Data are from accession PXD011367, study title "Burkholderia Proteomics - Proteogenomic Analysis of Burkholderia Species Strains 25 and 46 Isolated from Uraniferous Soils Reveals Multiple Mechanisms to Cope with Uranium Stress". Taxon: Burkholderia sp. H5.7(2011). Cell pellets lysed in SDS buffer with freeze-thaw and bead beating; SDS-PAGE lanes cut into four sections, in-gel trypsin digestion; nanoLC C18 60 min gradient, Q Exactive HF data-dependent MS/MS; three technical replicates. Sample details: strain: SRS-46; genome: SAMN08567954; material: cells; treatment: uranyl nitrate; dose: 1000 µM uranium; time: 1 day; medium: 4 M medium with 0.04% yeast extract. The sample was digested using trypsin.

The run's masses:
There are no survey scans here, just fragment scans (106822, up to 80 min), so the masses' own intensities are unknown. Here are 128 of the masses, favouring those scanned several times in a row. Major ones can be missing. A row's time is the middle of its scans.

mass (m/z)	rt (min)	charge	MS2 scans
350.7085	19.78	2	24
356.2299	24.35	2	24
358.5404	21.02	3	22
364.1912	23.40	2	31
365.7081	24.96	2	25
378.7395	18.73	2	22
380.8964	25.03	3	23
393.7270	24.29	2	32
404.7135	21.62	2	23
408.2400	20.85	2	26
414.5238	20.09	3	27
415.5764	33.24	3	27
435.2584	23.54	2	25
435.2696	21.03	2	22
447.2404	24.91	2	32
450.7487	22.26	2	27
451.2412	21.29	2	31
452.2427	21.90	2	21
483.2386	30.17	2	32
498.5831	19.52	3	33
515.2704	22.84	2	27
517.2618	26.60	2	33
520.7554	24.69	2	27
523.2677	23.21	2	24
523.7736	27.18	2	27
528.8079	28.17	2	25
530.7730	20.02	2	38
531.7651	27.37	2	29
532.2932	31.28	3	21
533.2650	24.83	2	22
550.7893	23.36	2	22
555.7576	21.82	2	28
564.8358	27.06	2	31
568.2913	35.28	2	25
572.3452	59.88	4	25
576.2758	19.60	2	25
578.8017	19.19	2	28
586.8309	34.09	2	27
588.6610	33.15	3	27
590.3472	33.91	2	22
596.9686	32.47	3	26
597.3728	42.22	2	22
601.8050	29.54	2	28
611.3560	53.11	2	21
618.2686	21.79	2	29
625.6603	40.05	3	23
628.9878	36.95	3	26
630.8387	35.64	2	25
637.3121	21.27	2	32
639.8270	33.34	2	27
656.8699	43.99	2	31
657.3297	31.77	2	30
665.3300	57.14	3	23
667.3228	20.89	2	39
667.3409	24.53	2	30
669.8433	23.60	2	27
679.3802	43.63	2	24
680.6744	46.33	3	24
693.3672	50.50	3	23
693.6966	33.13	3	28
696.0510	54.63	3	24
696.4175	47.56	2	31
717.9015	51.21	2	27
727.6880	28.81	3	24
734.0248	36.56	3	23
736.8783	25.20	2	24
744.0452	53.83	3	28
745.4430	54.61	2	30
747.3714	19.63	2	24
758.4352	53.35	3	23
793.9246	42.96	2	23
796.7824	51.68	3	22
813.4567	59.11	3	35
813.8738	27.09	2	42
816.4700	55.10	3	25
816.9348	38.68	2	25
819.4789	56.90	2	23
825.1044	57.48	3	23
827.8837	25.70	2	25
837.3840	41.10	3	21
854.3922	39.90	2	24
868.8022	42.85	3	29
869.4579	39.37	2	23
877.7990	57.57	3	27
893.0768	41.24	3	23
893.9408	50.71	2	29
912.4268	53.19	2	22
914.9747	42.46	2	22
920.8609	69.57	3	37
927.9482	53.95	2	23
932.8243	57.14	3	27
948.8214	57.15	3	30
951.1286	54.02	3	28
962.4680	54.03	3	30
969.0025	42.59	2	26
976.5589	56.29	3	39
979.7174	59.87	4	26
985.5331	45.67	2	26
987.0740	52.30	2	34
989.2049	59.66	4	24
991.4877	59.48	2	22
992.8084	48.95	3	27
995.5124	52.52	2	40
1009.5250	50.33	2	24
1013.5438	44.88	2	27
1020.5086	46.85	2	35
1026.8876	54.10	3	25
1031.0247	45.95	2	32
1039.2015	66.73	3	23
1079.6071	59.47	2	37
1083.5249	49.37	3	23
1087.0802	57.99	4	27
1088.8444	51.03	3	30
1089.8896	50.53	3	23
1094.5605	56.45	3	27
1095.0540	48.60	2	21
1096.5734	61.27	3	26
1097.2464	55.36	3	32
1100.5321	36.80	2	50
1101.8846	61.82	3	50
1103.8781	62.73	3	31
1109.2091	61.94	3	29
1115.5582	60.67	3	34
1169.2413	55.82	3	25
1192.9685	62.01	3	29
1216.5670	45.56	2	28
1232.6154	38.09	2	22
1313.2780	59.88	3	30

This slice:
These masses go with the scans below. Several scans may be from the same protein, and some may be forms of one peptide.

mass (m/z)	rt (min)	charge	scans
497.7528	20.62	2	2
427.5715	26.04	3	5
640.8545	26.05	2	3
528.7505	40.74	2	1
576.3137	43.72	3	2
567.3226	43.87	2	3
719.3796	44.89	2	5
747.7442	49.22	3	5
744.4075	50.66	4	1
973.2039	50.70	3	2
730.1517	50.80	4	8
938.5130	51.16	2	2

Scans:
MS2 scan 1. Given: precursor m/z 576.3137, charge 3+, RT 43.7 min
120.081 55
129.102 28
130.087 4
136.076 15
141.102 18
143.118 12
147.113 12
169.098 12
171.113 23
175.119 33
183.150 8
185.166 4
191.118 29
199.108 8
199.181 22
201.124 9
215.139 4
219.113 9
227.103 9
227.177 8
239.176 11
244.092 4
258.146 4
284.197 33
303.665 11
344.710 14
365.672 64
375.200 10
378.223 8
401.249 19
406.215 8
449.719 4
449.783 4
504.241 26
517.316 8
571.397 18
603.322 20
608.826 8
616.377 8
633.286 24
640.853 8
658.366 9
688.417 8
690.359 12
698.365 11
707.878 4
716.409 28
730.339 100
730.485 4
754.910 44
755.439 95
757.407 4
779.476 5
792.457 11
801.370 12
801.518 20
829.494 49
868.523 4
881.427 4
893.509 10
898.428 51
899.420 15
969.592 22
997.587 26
Annotated peaks:
y1: 175.119
y3: 375.200
y4: 504.241
y5: 633.286
y6: 730.339
y6^2+: 365.672
y7: 801.370
y8: 898.428
y8^2+: 449.719
y11^2+: 640.853
y12^2+: 698.365
y13^2+: 754.910
b2: 219.113
b5: 603.322
b6: 716.409
b7: 829.494
b9: 997.587
a2: 191.118
a6: 688.417
a9: 969.592
int(PA-CO): 141.102
int(PA): 169.098
int(PE-CO): 199.108
int(LL-CO): 199.181
int(PE): 227.103
int(LL): 227.177
Imm-F: 120.081
Proposed sequence: AFLDRLLPAPEEAER, probability 0.99
From: Thioredoxin (WJ35_14200, A0A1B4LG19, Burkholderia ubonensis)

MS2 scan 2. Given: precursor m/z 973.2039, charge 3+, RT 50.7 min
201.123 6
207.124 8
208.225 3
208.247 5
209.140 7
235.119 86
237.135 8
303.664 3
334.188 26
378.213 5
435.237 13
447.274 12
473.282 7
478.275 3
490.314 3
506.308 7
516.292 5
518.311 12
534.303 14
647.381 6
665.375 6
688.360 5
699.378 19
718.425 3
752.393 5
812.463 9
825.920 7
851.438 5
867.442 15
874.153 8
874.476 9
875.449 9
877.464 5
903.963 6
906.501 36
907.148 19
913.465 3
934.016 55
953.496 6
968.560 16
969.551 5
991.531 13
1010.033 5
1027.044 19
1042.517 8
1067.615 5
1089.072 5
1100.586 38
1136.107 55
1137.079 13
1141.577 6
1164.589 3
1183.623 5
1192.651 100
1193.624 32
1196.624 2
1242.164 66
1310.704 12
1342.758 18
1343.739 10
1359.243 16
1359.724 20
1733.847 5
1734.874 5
Annotated peaks:
y4: 473.282
y6: 699.378
y7: 812.463
y9: 968.560
y10: 1067.615
y12: 1342.758
y17^2+: 934.016
y18^2+: 991.531
y19^2+: 1027.044
y20^2+: 1100.586
y21^2+: 1136.107
y22^2+: 1192.651
y23^2+: 1242.164
y24^2+: 1310.704
y25^2+: 1359.243
b2: 201.123
b4: 435.237
b5: 534.303
b6: 647.381
b7: 718.425
y22-H2O^2+: 1183.623
b5-H2O: 516.292
b13-H2O: 1343.739
a5: 506.308
int(PH-CO): 207.124
int(HV-CO): 209.140
int(PH): 235.119
int(HV): 237.135
int(PHV): 334.188
int(IPHV): 447.274
int(PHVIA): 518.311
int(PHVIAF): 665.375
Proposed sequence: SIPHVIAFADGRPVDQFVGVLPEGQLR, probability 0.90
From: Thioredoxin (WJ35_14200, A0A1B4LG19, Burkholderia ubonensis)

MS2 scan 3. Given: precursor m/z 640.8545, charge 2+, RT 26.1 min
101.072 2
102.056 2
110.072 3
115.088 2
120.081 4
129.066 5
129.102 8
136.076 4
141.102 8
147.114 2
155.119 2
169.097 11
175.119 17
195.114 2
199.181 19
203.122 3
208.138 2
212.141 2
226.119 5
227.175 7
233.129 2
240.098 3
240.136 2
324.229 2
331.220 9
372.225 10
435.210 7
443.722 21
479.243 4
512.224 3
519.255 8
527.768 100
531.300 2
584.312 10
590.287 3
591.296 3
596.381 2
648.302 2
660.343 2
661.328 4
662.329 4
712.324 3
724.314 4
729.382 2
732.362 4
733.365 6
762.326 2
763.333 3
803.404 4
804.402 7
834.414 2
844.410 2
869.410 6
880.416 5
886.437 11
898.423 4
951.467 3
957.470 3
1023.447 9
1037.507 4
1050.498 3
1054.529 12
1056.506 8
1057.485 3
Annotated peaks:
y1: 175.119
y2: 331.220
y4: 531.300
y5: 660.343
y7: 886.437
y7^2+: 443.722
y8: 957.470
y8^2+: 479.243
y9: 1054.529
y9^2+: 527.768
y10^2+: 584.312
b2: 227.175
b3: 324.229
y7-NH3: 869.410
y7-NH3^2+: 435.210
y9-NH3: 1037.507
y9-NH3^2+: 519.255
a2: 199.181
int(PA-CO): 141.102
int(PA): 169.097
int(PEEAER): 712.324
Imm-E: 102.056
Proposed sequence: LLPAPEEAERR, probability 0.99
From: Thioredoxin (WJ35_14200, A0A1B4LG19, Burkholderia ubonensis)

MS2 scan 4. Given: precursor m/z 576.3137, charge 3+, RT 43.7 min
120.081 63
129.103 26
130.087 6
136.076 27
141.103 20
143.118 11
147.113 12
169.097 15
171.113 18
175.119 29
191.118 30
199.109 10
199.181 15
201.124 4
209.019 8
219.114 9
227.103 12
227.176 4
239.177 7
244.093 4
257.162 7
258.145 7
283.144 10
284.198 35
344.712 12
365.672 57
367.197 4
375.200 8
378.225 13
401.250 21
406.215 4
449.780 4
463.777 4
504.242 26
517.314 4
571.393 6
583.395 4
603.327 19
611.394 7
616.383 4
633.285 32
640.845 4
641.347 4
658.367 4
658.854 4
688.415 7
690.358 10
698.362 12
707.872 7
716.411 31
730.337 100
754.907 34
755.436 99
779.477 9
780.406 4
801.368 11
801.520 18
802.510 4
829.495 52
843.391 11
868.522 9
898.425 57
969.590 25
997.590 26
The same precursor as scan 1 and at about the same time. Shared peaks include that scan's y5, y6, y6^2+, y7, y8, y11^2+, y12^2+ and y13^2+.
Annotated peaks:
y1: 175.119
y3: 375.200
y4: 504.242
y5: 633.285
y6: 730.337
y6^2+: 365.672
y7: 801.368
y8: 898.425
y11^2+: 640.845
y12^2+: 698.362
y13^2+: 754.907
b2: 219.114
b5: 603.327
b6: 716.411
b7: 829.495
b8^2+: 463.777
b9: 997.590
a2: 191.118
a6: 688.415
a9: 969.590
int(PA-CO): 141.103
int(PA): 169.097
int(PE-CO): 199.109
int(LL-CO): 199.181
int(PE): 227.103
int(LL): 227.176
Imm-F: 120.081
y11^2+ isotope: 641.347
Proposed sequence: AFLDRLLPAPEEAER, probability 0.99
From: Thioredoxin (WJ35_14200, A0A1B4LG19, Burkholderia ubonensis)
Likely also present: KFIQVQDQVGRDVVNGLMQK, charge 4, m/z 576.32; its peaks: y1 147.113, y3 406.215, b4 517.314, b5 616.383, y6 690.358

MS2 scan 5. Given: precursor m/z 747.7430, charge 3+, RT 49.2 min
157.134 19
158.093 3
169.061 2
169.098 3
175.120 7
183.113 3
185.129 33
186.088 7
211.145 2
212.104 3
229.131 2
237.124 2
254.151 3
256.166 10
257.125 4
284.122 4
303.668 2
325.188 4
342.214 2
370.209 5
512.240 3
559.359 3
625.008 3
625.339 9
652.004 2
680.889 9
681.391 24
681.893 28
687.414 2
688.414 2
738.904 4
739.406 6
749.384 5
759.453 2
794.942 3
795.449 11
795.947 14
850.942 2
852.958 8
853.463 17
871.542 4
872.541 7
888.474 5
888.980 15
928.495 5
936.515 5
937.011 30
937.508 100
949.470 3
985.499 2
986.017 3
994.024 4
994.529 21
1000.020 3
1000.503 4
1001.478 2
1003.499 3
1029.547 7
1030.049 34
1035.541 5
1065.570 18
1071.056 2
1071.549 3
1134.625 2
Annotated peaks:
y1: 175.120
y5: 559.359
y6: 687.414
y8: 871.542
y12^2+: 680.889
y14^2+: 794.942
y17^2+: 936.515
b2: 185.129
b3: 256.166
b4: 370.209
y1-NH3: 158.093
y2-NH3: 229.131
y3-NH3: 342.214
b8-NH3: 749.384
a2: 157.134
Proposed sequence: IAANPADLDARFDLAQSLIAR, probability 0.90
From: Thioredoxin (WJ35_14200, A0A1B4LG19, Burkholderia ubonensis)

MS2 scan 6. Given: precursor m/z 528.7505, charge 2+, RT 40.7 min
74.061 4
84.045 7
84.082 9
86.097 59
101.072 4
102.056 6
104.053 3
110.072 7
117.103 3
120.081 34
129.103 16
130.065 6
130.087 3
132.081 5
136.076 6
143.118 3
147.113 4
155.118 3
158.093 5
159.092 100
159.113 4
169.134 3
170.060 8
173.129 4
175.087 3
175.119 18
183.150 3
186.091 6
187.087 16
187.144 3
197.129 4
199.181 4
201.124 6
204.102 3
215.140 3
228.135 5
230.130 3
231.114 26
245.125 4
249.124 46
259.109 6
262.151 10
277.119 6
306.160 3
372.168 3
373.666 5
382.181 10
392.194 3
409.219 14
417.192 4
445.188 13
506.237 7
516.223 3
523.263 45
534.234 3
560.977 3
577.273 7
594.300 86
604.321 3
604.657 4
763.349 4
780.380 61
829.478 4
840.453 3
Annotated peaks:
y1: 175.119
y2: 262.151
y3: 409.219
y4: 523.263
y5: 594.300
y6: 780.380
b2: 277.119
b4: 534.234
y1-NH3: 158.093
y2-NH3: 245.125
y3-NH3: 392.194
y4-NH3: 506.237
y5-NH3: 577.273
y6-NH3: 763.349
y6-NH3^2+: 382.181
b2-H2O: 259.109
b3-H2O: 445.188
b4-H2O: 516.223
a1: 102.056
a2: 249.124
int(WAN): 372.168
Imm-E-H2O: 84.045
Imm-F: 120.081
Imm-W: 159.092
Proposed sequence: EFWANFSR, probability 0.99
From: Binding--dependent transport system inner membrane component family protein (DM43_6327, A0AA89CJL2, Burkholderia cepacia)

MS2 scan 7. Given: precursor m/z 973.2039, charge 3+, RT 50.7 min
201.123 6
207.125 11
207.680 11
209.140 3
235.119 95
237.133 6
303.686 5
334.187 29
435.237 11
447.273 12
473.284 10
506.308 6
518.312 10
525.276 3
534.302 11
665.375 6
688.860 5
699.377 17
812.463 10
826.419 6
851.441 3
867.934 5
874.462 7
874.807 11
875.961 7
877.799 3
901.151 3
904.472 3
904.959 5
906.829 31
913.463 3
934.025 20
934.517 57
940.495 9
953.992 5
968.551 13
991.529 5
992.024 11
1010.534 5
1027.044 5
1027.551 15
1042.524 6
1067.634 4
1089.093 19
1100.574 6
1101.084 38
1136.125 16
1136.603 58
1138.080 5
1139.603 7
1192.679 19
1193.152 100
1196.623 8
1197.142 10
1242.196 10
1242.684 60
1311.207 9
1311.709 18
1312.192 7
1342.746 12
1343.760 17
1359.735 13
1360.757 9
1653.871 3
Same precursor as scan 2 and at about the same time. Recurring here: that scan's y4, y6, y7, y9, y12, y18^2+, y19^2+ and y20^2+.
Annotated peaks:
y4: 473.284
y6: 699.377
y7: 812.463
y9: 968.551
y12: 1342.746
y18^2+: 991.529
y19^2+: 1027.044
y20^2+: 1100.574
b2: 201.123
b4: 435.237
b5: 534.302
a5: 506.308
y18^2+ isotope: 992.024
y12 isotope: 1343.760
Proposed sequence: SIPHVIAFADGRPVDQFVGVLPEGQLR, probability 0.90
From: Thioredoxin (WJ35_14200, A0A1B4LG19, Burkholderia ubonensis)

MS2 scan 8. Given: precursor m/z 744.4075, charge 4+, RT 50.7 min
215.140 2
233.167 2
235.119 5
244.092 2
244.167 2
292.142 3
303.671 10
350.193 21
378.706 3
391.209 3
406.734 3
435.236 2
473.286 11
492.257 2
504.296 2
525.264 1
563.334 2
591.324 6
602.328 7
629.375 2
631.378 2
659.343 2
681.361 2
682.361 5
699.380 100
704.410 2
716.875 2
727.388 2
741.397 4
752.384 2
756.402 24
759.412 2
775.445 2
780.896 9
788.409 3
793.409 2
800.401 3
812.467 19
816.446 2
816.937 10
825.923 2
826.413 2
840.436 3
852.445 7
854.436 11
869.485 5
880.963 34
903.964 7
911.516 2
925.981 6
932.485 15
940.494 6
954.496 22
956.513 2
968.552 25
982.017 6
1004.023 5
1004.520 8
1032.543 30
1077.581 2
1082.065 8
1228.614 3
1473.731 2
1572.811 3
Compared with scan 2, this peptide measures about 57.01 Da heavier. Recurring here: that scan's y4, y6, y7 and y9. Shifted by that mass: that scan's b4 to 492.257, b5 to 591.324, b7 to 775.445.
Annotated peaks:
y4: 473.286
y5: 602.328
y6: 699.380
y6^2+: 350.193
y7: 812.467
y7^2+: 406.734
y8: 911.516
y9: 968.552
b4: 492.257
b5: 591.324
b6: 704.410
b7: 775.445
b14^2+: 759.412
b15^2+: 816.937
b16^2+: 880.963
b17^2+: 954.496
b18^2+: 1004.023
b19^2+: 1032.543
b20^2+: 1082.065
y6-H2O: 681.361
y6-NH3: 682.361
a5: 563.334
int(DQ): 244.092
int(PH(cam)): 292.142
int(PH(cam)V): 391.209
int(IPH(cam)V): 504.296
int(PEGQL): 525.264
b18^2+ isotope: 1004.520
Proposed sequence: SIPH(cam)VIAFADGRPVDQFVGVLPEGQLR, probability 0.60; (cam)-SIPHVIAFADGRPVDQFVGVLPEGQLR, probability 0.10; anything else, probability 0.30
Same sequence; the site is what is uncertain.
From: Thioredoxin (WJ35_14200, A0A1B4LG19, Burkholderia ubonensis), if the peptide is right

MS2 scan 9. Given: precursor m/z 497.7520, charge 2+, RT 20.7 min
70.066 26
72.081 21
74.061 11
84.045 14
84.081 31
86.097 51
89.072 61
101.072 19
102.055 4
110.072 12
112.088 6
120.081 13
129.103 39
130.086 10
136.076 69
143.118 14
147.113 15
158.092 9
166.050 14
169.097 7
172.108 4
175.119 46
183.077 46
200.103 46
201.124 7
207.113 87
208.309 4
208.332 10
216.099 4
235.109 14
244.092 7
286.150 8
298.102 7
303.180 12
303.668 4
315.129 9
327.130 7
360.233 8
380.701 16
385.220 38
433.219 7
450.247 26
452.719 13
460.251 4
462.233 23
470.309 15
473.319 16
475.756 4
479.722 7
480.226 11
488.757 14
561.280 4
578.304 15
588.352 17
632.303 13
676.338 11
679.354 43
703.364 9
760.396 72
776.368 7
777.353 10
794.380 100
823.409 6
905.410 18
Annotated peaks:
y1: 147.113
y3: 360.233
y4: 473.319
y5: 588.352
y7: 760.396
y7^2+: 380.701
y8^2+: 462.233
b2: 235.109
y1-H2O: 129.103
y1-NH3: 130.086
a2: 207.113
Imm-K-NH3: 84.081
Imm-L/I: 86.097
Imm-R-NH3: 112.088
Imm-Y: 136.076
Proposed sequence: AYGDDLGRK, probability 0.99
From: Thioredoxin (WJ35_14200, A0A1B4LG19, Burkholderia ubonensis)
Likely also present: AQDTQFQR, charge 2, m/z 497.24; its peaks: y1 175.119, b2 200.103, y2 303.180, b3 315.129, y3 450.247, y4 578.304, y5 679.354, y6 794.380

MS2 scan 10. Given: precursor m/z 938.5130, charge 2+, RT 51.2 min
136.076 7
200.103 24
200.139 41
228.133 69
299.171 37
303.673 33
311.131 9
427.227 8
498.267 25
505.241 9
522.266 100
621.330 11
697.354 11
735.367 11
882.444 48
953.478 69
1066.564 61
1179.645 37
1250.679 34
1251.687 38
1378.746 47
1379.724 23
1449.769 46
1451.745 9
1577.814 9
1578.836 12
Annotated peaks:
y8: 953.478
y9: 1066.564
y13: 1378.746
b4: 498.267
int(QAV): 299.171
int(QQAV): 427.227
Proposed sequence: QLQQAVAALERLHGEGR, probability 0.55; anything else, probability 0.45
From: Serine/threonine protein phosphatase (BW685_09695, A0A1R1JEW2, Burkholderia ubonensis), if the peptide is right

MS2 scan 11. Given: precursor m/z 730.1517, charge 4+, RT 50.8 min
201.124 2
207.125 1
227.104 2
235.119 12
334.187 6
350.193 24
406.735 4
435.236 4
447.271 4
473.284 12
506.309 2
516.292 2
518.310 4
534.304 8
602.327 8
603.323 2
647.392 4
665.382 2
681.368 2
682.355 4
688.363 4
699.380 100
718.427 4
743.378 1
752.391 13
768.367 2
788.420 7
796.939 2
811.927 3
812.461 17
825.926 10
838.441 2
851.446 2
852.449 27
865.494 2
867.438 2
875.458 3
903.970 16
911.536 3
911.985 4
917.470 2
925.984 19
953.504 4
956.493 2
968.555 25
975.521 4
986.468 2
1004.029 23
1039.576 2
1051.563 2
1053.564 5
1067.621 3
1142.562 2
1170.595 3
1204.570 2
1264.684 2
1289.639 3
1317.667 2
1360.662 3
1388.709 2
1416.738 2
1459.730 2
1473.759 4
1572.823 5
The same neutral mass as scan 2, in a different charge state and at about the same time. The peaks in common include that scan's b5, b6, b7, y4, y6, y7, y9 and y10.
Annotated peaks:
y4: 473.284
y5: 602.327
y6: 699.380
y6^2+: 350.193
y7: 812.461
y7^2+: 406.735
y8: 911.536
y9: 968.555
y10: 1067.621
b2: 201.124
b4: 435.236
b5: 534.304
b6: 647.392
b7: 718.427
b8: 865.494
b10: 1051.563
b12: 1264.684
b13^2+: 681.368
b15^2+: 788.420
b16^2+: 852.449
b17^2+: 925.984
b18^2+: 975.521
b19^2+: 1004.029
b20^2+: 1053.564
y6-NH3: 682.355
b5-H2O: 516.292
b17-NH3^2+: 917.470
a5: 506.309
int(PH-CO): 207.125
int(PE): 227.104
int(PH): 235.119
int(PHV): 334.187
int(IPHV): 447.271
int(PHVIA): 518.310
int(PHVIAF): 665.382
Proposed sequence: SIPHVIAFADGRPVDQFVGVLPEGQLR, probability 0.99
From: Thioredoxin (WJ35_14200, A0A1B4LG19, Burkholderia ubonensis)

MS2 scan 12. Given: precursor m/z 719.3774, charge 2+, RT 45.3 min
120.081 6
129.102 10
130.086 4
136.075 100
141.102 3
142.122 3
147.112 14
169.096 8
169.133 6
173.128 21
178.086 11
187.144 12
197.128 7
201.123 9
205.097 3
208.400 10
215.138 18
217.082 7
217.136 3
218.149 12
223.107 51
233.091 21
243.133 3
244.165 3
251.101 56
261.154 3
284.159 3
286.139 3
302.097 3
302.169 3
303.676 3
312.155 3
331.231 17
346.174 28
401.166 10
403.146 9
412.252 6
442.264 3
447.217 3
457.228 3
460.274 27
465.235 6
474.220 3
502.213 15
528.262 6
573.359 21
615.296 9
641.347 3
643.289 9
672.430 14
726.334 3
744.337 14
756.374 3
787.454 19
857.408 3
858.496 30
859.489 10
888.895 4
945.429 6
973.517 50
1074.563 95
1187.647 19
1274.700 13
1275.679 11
Annotated peaks: none made
Proposed sequence: no reliable match

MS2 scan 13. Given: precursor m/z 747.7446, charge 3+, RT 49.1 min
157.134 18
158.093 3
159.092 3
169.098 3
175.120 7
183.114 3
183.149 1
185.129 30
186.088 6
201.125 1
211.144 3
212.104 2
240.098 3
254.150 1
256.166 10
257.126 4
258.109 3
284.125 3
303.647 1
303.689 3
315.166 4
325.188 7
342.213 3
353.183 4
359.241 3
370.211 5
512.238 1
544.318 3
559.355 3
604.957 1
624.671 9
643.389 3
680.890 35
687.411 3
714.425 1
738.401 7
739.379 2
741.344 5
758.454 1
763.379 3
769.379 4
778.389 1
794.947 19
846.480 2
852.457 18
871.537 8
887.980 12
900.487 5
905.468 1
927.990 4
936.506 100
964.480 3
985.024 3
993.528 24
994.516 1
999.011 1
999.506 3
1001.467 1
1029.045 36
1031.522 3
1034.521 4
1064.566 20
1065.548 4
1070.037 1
Same precursor as scan 5 and at about the same time. Shared peaks include scan 5's b4, y1, y5, y6, y8, y12^2+, y14^2+ and y17^2+.
Annotated peaks:
y1: 175.120
y3: 359.241
y5: 559.355
y6: 687.411
y7: 758.454
y8: 871.537
y12^2+: 680.890
y13^2+: 738.401
y14^2+: 794.947
y15^2+: 852.457
y16^2+: 887.980
y17^2+: 936.506
y18^2+: 993.528
y19^2+: 1029.045
y20^2+: 1064.566
b2: 185.129
b3: 256.166
b4: 370.211
y1-NH3: 158.093
y3-NH3: 342.213
y17-NH3^2+: 927.990
y18-NH3^2+: 985.024
b4-NH3: 353.183
b15-NH3^2+: 769.379
a2: 157.134
int(PA): 169.098
int(SL-H2O): 183.114
int(AN): 186.088
int(SL): 201.125
int(NP): 212.104
int(AAN): 257.126
int(PAD): 284.125
int(PADLD): 512.238
Proposed sequence: IAANPADLDARFDLAQSLIAR, probability 0.90
From: Thioredoxin (WJ35_14200, A0A1B4LG19, Burkholderia ubonensis)

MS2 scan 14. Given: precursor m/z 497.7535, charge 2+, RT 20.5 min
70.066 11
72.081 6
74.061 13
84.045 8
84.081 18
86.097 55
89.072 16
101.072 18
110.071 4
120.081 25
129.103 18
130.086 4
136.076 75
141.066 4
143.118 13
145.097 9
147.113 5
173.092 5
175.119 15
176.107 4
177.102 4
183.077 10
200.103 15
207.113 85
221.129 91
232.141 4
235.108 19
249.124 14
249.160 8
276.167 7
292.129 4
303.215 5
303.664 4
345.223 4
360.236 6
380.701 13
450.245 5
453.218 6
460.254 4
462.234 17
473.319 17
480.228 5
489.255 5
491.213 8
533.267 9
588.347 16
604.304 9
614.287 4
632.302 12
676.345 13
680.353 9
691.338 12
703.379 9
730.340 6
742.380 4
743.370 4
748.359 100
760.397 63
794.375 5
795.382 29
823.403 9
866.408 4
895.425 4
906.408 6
Same precursor as scan 9 and at about the same time. Shared peaks include scan 9's b2, y1, y3, y4, y5, y7, y7^2+ and y8^2+.
Annotated peaks:
y1: 147.113
y2: 303.215
y3: 360.236
y4: 473.319
y5: 588.347
y6: 703.379
y7: 760.397
y7^2+: 380.701
y8^2+: 462.234
b2: 235.108
b3: 292.129
y1-H2O: 129.103
y1-NH3: 130.086
y7-H2O: 742.380
y7-NH3: 743.370
a2: 207.113
Imm-K-NH3: 84.081
Imm-L/I: 86.097
Imm-Y: 136.076
Proposed sequence: AYGDDLGRK, probability 0.99
From: Thioredoxin (WJ35_14200, A0A1B4LG19, Burkholderia ubonensis)

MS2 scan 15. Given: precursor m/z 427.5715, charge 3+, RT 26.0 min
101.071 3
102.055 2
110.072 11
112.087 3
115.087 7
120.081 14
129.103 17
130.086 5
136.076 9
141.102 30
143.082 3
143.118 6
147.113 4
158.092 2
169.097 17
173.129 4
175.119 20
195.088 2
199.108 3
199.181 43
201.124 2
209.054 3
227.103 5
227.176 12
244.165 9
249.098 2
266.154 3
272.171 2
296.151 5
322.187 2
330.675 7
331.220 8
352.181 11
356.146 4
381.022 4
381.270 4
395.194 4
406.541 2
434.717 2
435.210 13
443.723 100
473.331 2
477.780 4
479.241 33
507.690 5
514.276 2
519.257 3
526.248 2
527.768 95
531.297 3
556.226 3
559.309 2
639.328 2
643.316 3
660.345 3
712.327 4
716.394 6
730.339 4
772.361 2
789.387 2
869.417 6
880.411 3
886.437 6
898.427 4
The same neutral mass as scan 3, at another charge and at about the same time. The peaks in common include that scan's y1, y2, y4, y5, y7, y7^2+, y8^2+ and y9^2+.
Annotated peaks:
y1: 175.119
y2: 331.220
y4: 531.297
y4^2+: 266.154
y5: 660.345
y5^2+: 330.675
y6: 789.387
y6^2+: 395.194
y7: 886.437
y7^2+: 443.723
y8^2+: 479.241
y9^2+: 527.768
y9^3+: 352.181
b2: 227.176
y1-NH3: 158.092
y4-NH3: 514.276
y5-NH3: 643.316
y6-NH3: 772.361
y7-NH3: 869.417
y7-H2O^2+: 434.717
y7-NH3^2+: 435.210
y9-NH3^2+: 519.257
a2: 199.181
int(PA-CO): 141.102
int(PA): 169.097
int(PE-CO): 199.108
int(PE): 227.103
int(PEE): 356.146
int(PEEAE): 556.226
int(PEEAER): 712.327
Imm-E: 102.055
Imm-R-NH3: 112.087
Proposed sequence: LLPAPEEAERR, probability 0.99
From: Thioredoxin (WJ35_14200, A0A1B4LG19, Burkholderia ubonensis)

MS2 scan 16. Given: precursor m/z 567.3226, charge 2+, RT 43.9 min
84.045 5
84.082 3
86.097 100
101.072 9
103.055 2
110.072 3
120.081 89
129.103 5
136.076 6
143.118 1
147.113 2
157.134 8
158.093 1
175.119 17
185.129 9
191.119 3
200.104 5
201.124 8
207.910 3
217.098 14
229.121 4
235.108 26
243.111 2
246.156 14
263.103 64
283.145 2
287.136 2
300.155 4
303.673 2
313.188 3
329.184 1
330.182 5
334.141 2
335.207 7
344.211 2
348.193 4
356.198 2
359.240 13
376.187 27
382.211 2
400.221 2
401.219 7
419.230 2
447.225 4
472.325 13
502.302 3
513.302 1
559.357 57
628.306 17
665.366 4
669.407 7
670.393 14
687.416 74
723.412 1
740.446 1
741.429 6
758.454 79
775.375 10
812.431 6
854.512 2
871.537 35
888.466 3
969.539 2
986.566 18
Compared with scan 5, this peptide measures about 1107.58 Da lighter. Shared peaks include that scan's y1, y5, y6 and y8.
Annotated peaks:
y1: 175.119
y2: 246.156
y3: 359.240
y4: 472.325
y5: 559.357
y6: 687.416
y6^2+: 344.211
y7: 758.454
y8: 871.537
y9: 986.566
b2: 263.103
b3: 376.187
b4: 447.225
y1-NH3: 158.093
y6-H2O: 669.407
y6-NH3: 670.393
y6-H2O^2+: 335.207
y7-H2O: 740.446
y7-NH3: 741.429
y8-NH3: 854.512
y9-NH3: 969.539
a2: 235.108
a3: 348.193
a4: 419.230
int(LA-CO): 157.134
int(LA): 185.129
int(AQ): 200.104
int(SL): 201.124
int(AQS): 287.136
int(DLA): 300.155
int(LAQ): 313.188
int(QSL): 329.184
int(LAQS): 400.221
Imm-Q-NH3: 84.045
Imm-L/I: 86.097
Imm-Q: 101.072
Imm-F: 120.081
Proposed sequence: FDLAQSLIAR, probability 0.99
From: Thioredoxin (WJ35_14200, A0A1B4LG19, Burkholderia ubonensis)

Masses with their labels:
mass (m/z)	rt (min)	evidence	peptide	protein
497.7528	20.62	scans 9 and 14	AYGDDLGRK	Thioredoxin (A0A1B4LG19)
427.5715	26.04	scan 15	LLPAPEEAERR	Thioredoxin (A0A1B4LG19)
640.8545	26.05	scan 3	LLPAPEEAERR	Thioredoxin (A0A1B4LG19)
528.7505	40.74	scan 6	EFWANFSR	Binding--dependent transport system inner membrane component family protein (A0AA89CJL2)
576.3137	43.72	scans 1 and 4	AFLDRLLPAPEEAER	Thioredoxin (A0A1B4LG19)
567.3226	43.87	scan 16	FDLAQSLIAR	Thioredoxin (A0A1B4LG19)
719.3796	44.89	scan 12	unlabelled	-
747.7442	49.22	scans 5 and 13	IAANPADLDARFDLAQSLIAR	Thioredoxin (A0A1B4LG19)
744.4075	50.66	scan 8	SIPH(cam)VIAFADGRPVDQFVGVLPEGQLR (uncertain)	Thioredoxin (A0A1B4LG19), if the peptide is right
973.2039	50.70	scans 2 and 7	SIPHVIAFADGRPVDQFVGVLPEGQLR	Thioredoxin (A0A1B4LG19)
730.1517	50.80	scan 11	SIPHVIAFADGRPVDQFVGVLPEGQLR	Thioredoxin (A0A1B4LG19)
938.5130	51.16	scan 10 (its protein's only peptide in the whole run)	QLQQAVAALERLHGEGR (uncertain)	Serine/threonine protein phosphatase (A0A1R1JEW2), if the peptide is right (rests on one peptide)

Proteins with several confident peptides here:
- Scans 1, 2, 3, 4, 5, 7, 9, 11, 13, 14, 15 and 16: 6 peptides of Thioredoxin (WJ35_14200, A0A1B4LG19, Burkholderia ubonensis). These scans cover residues 72-114, 208-228 and 247-255 of its 283 residues. Scan 8 may belong here too.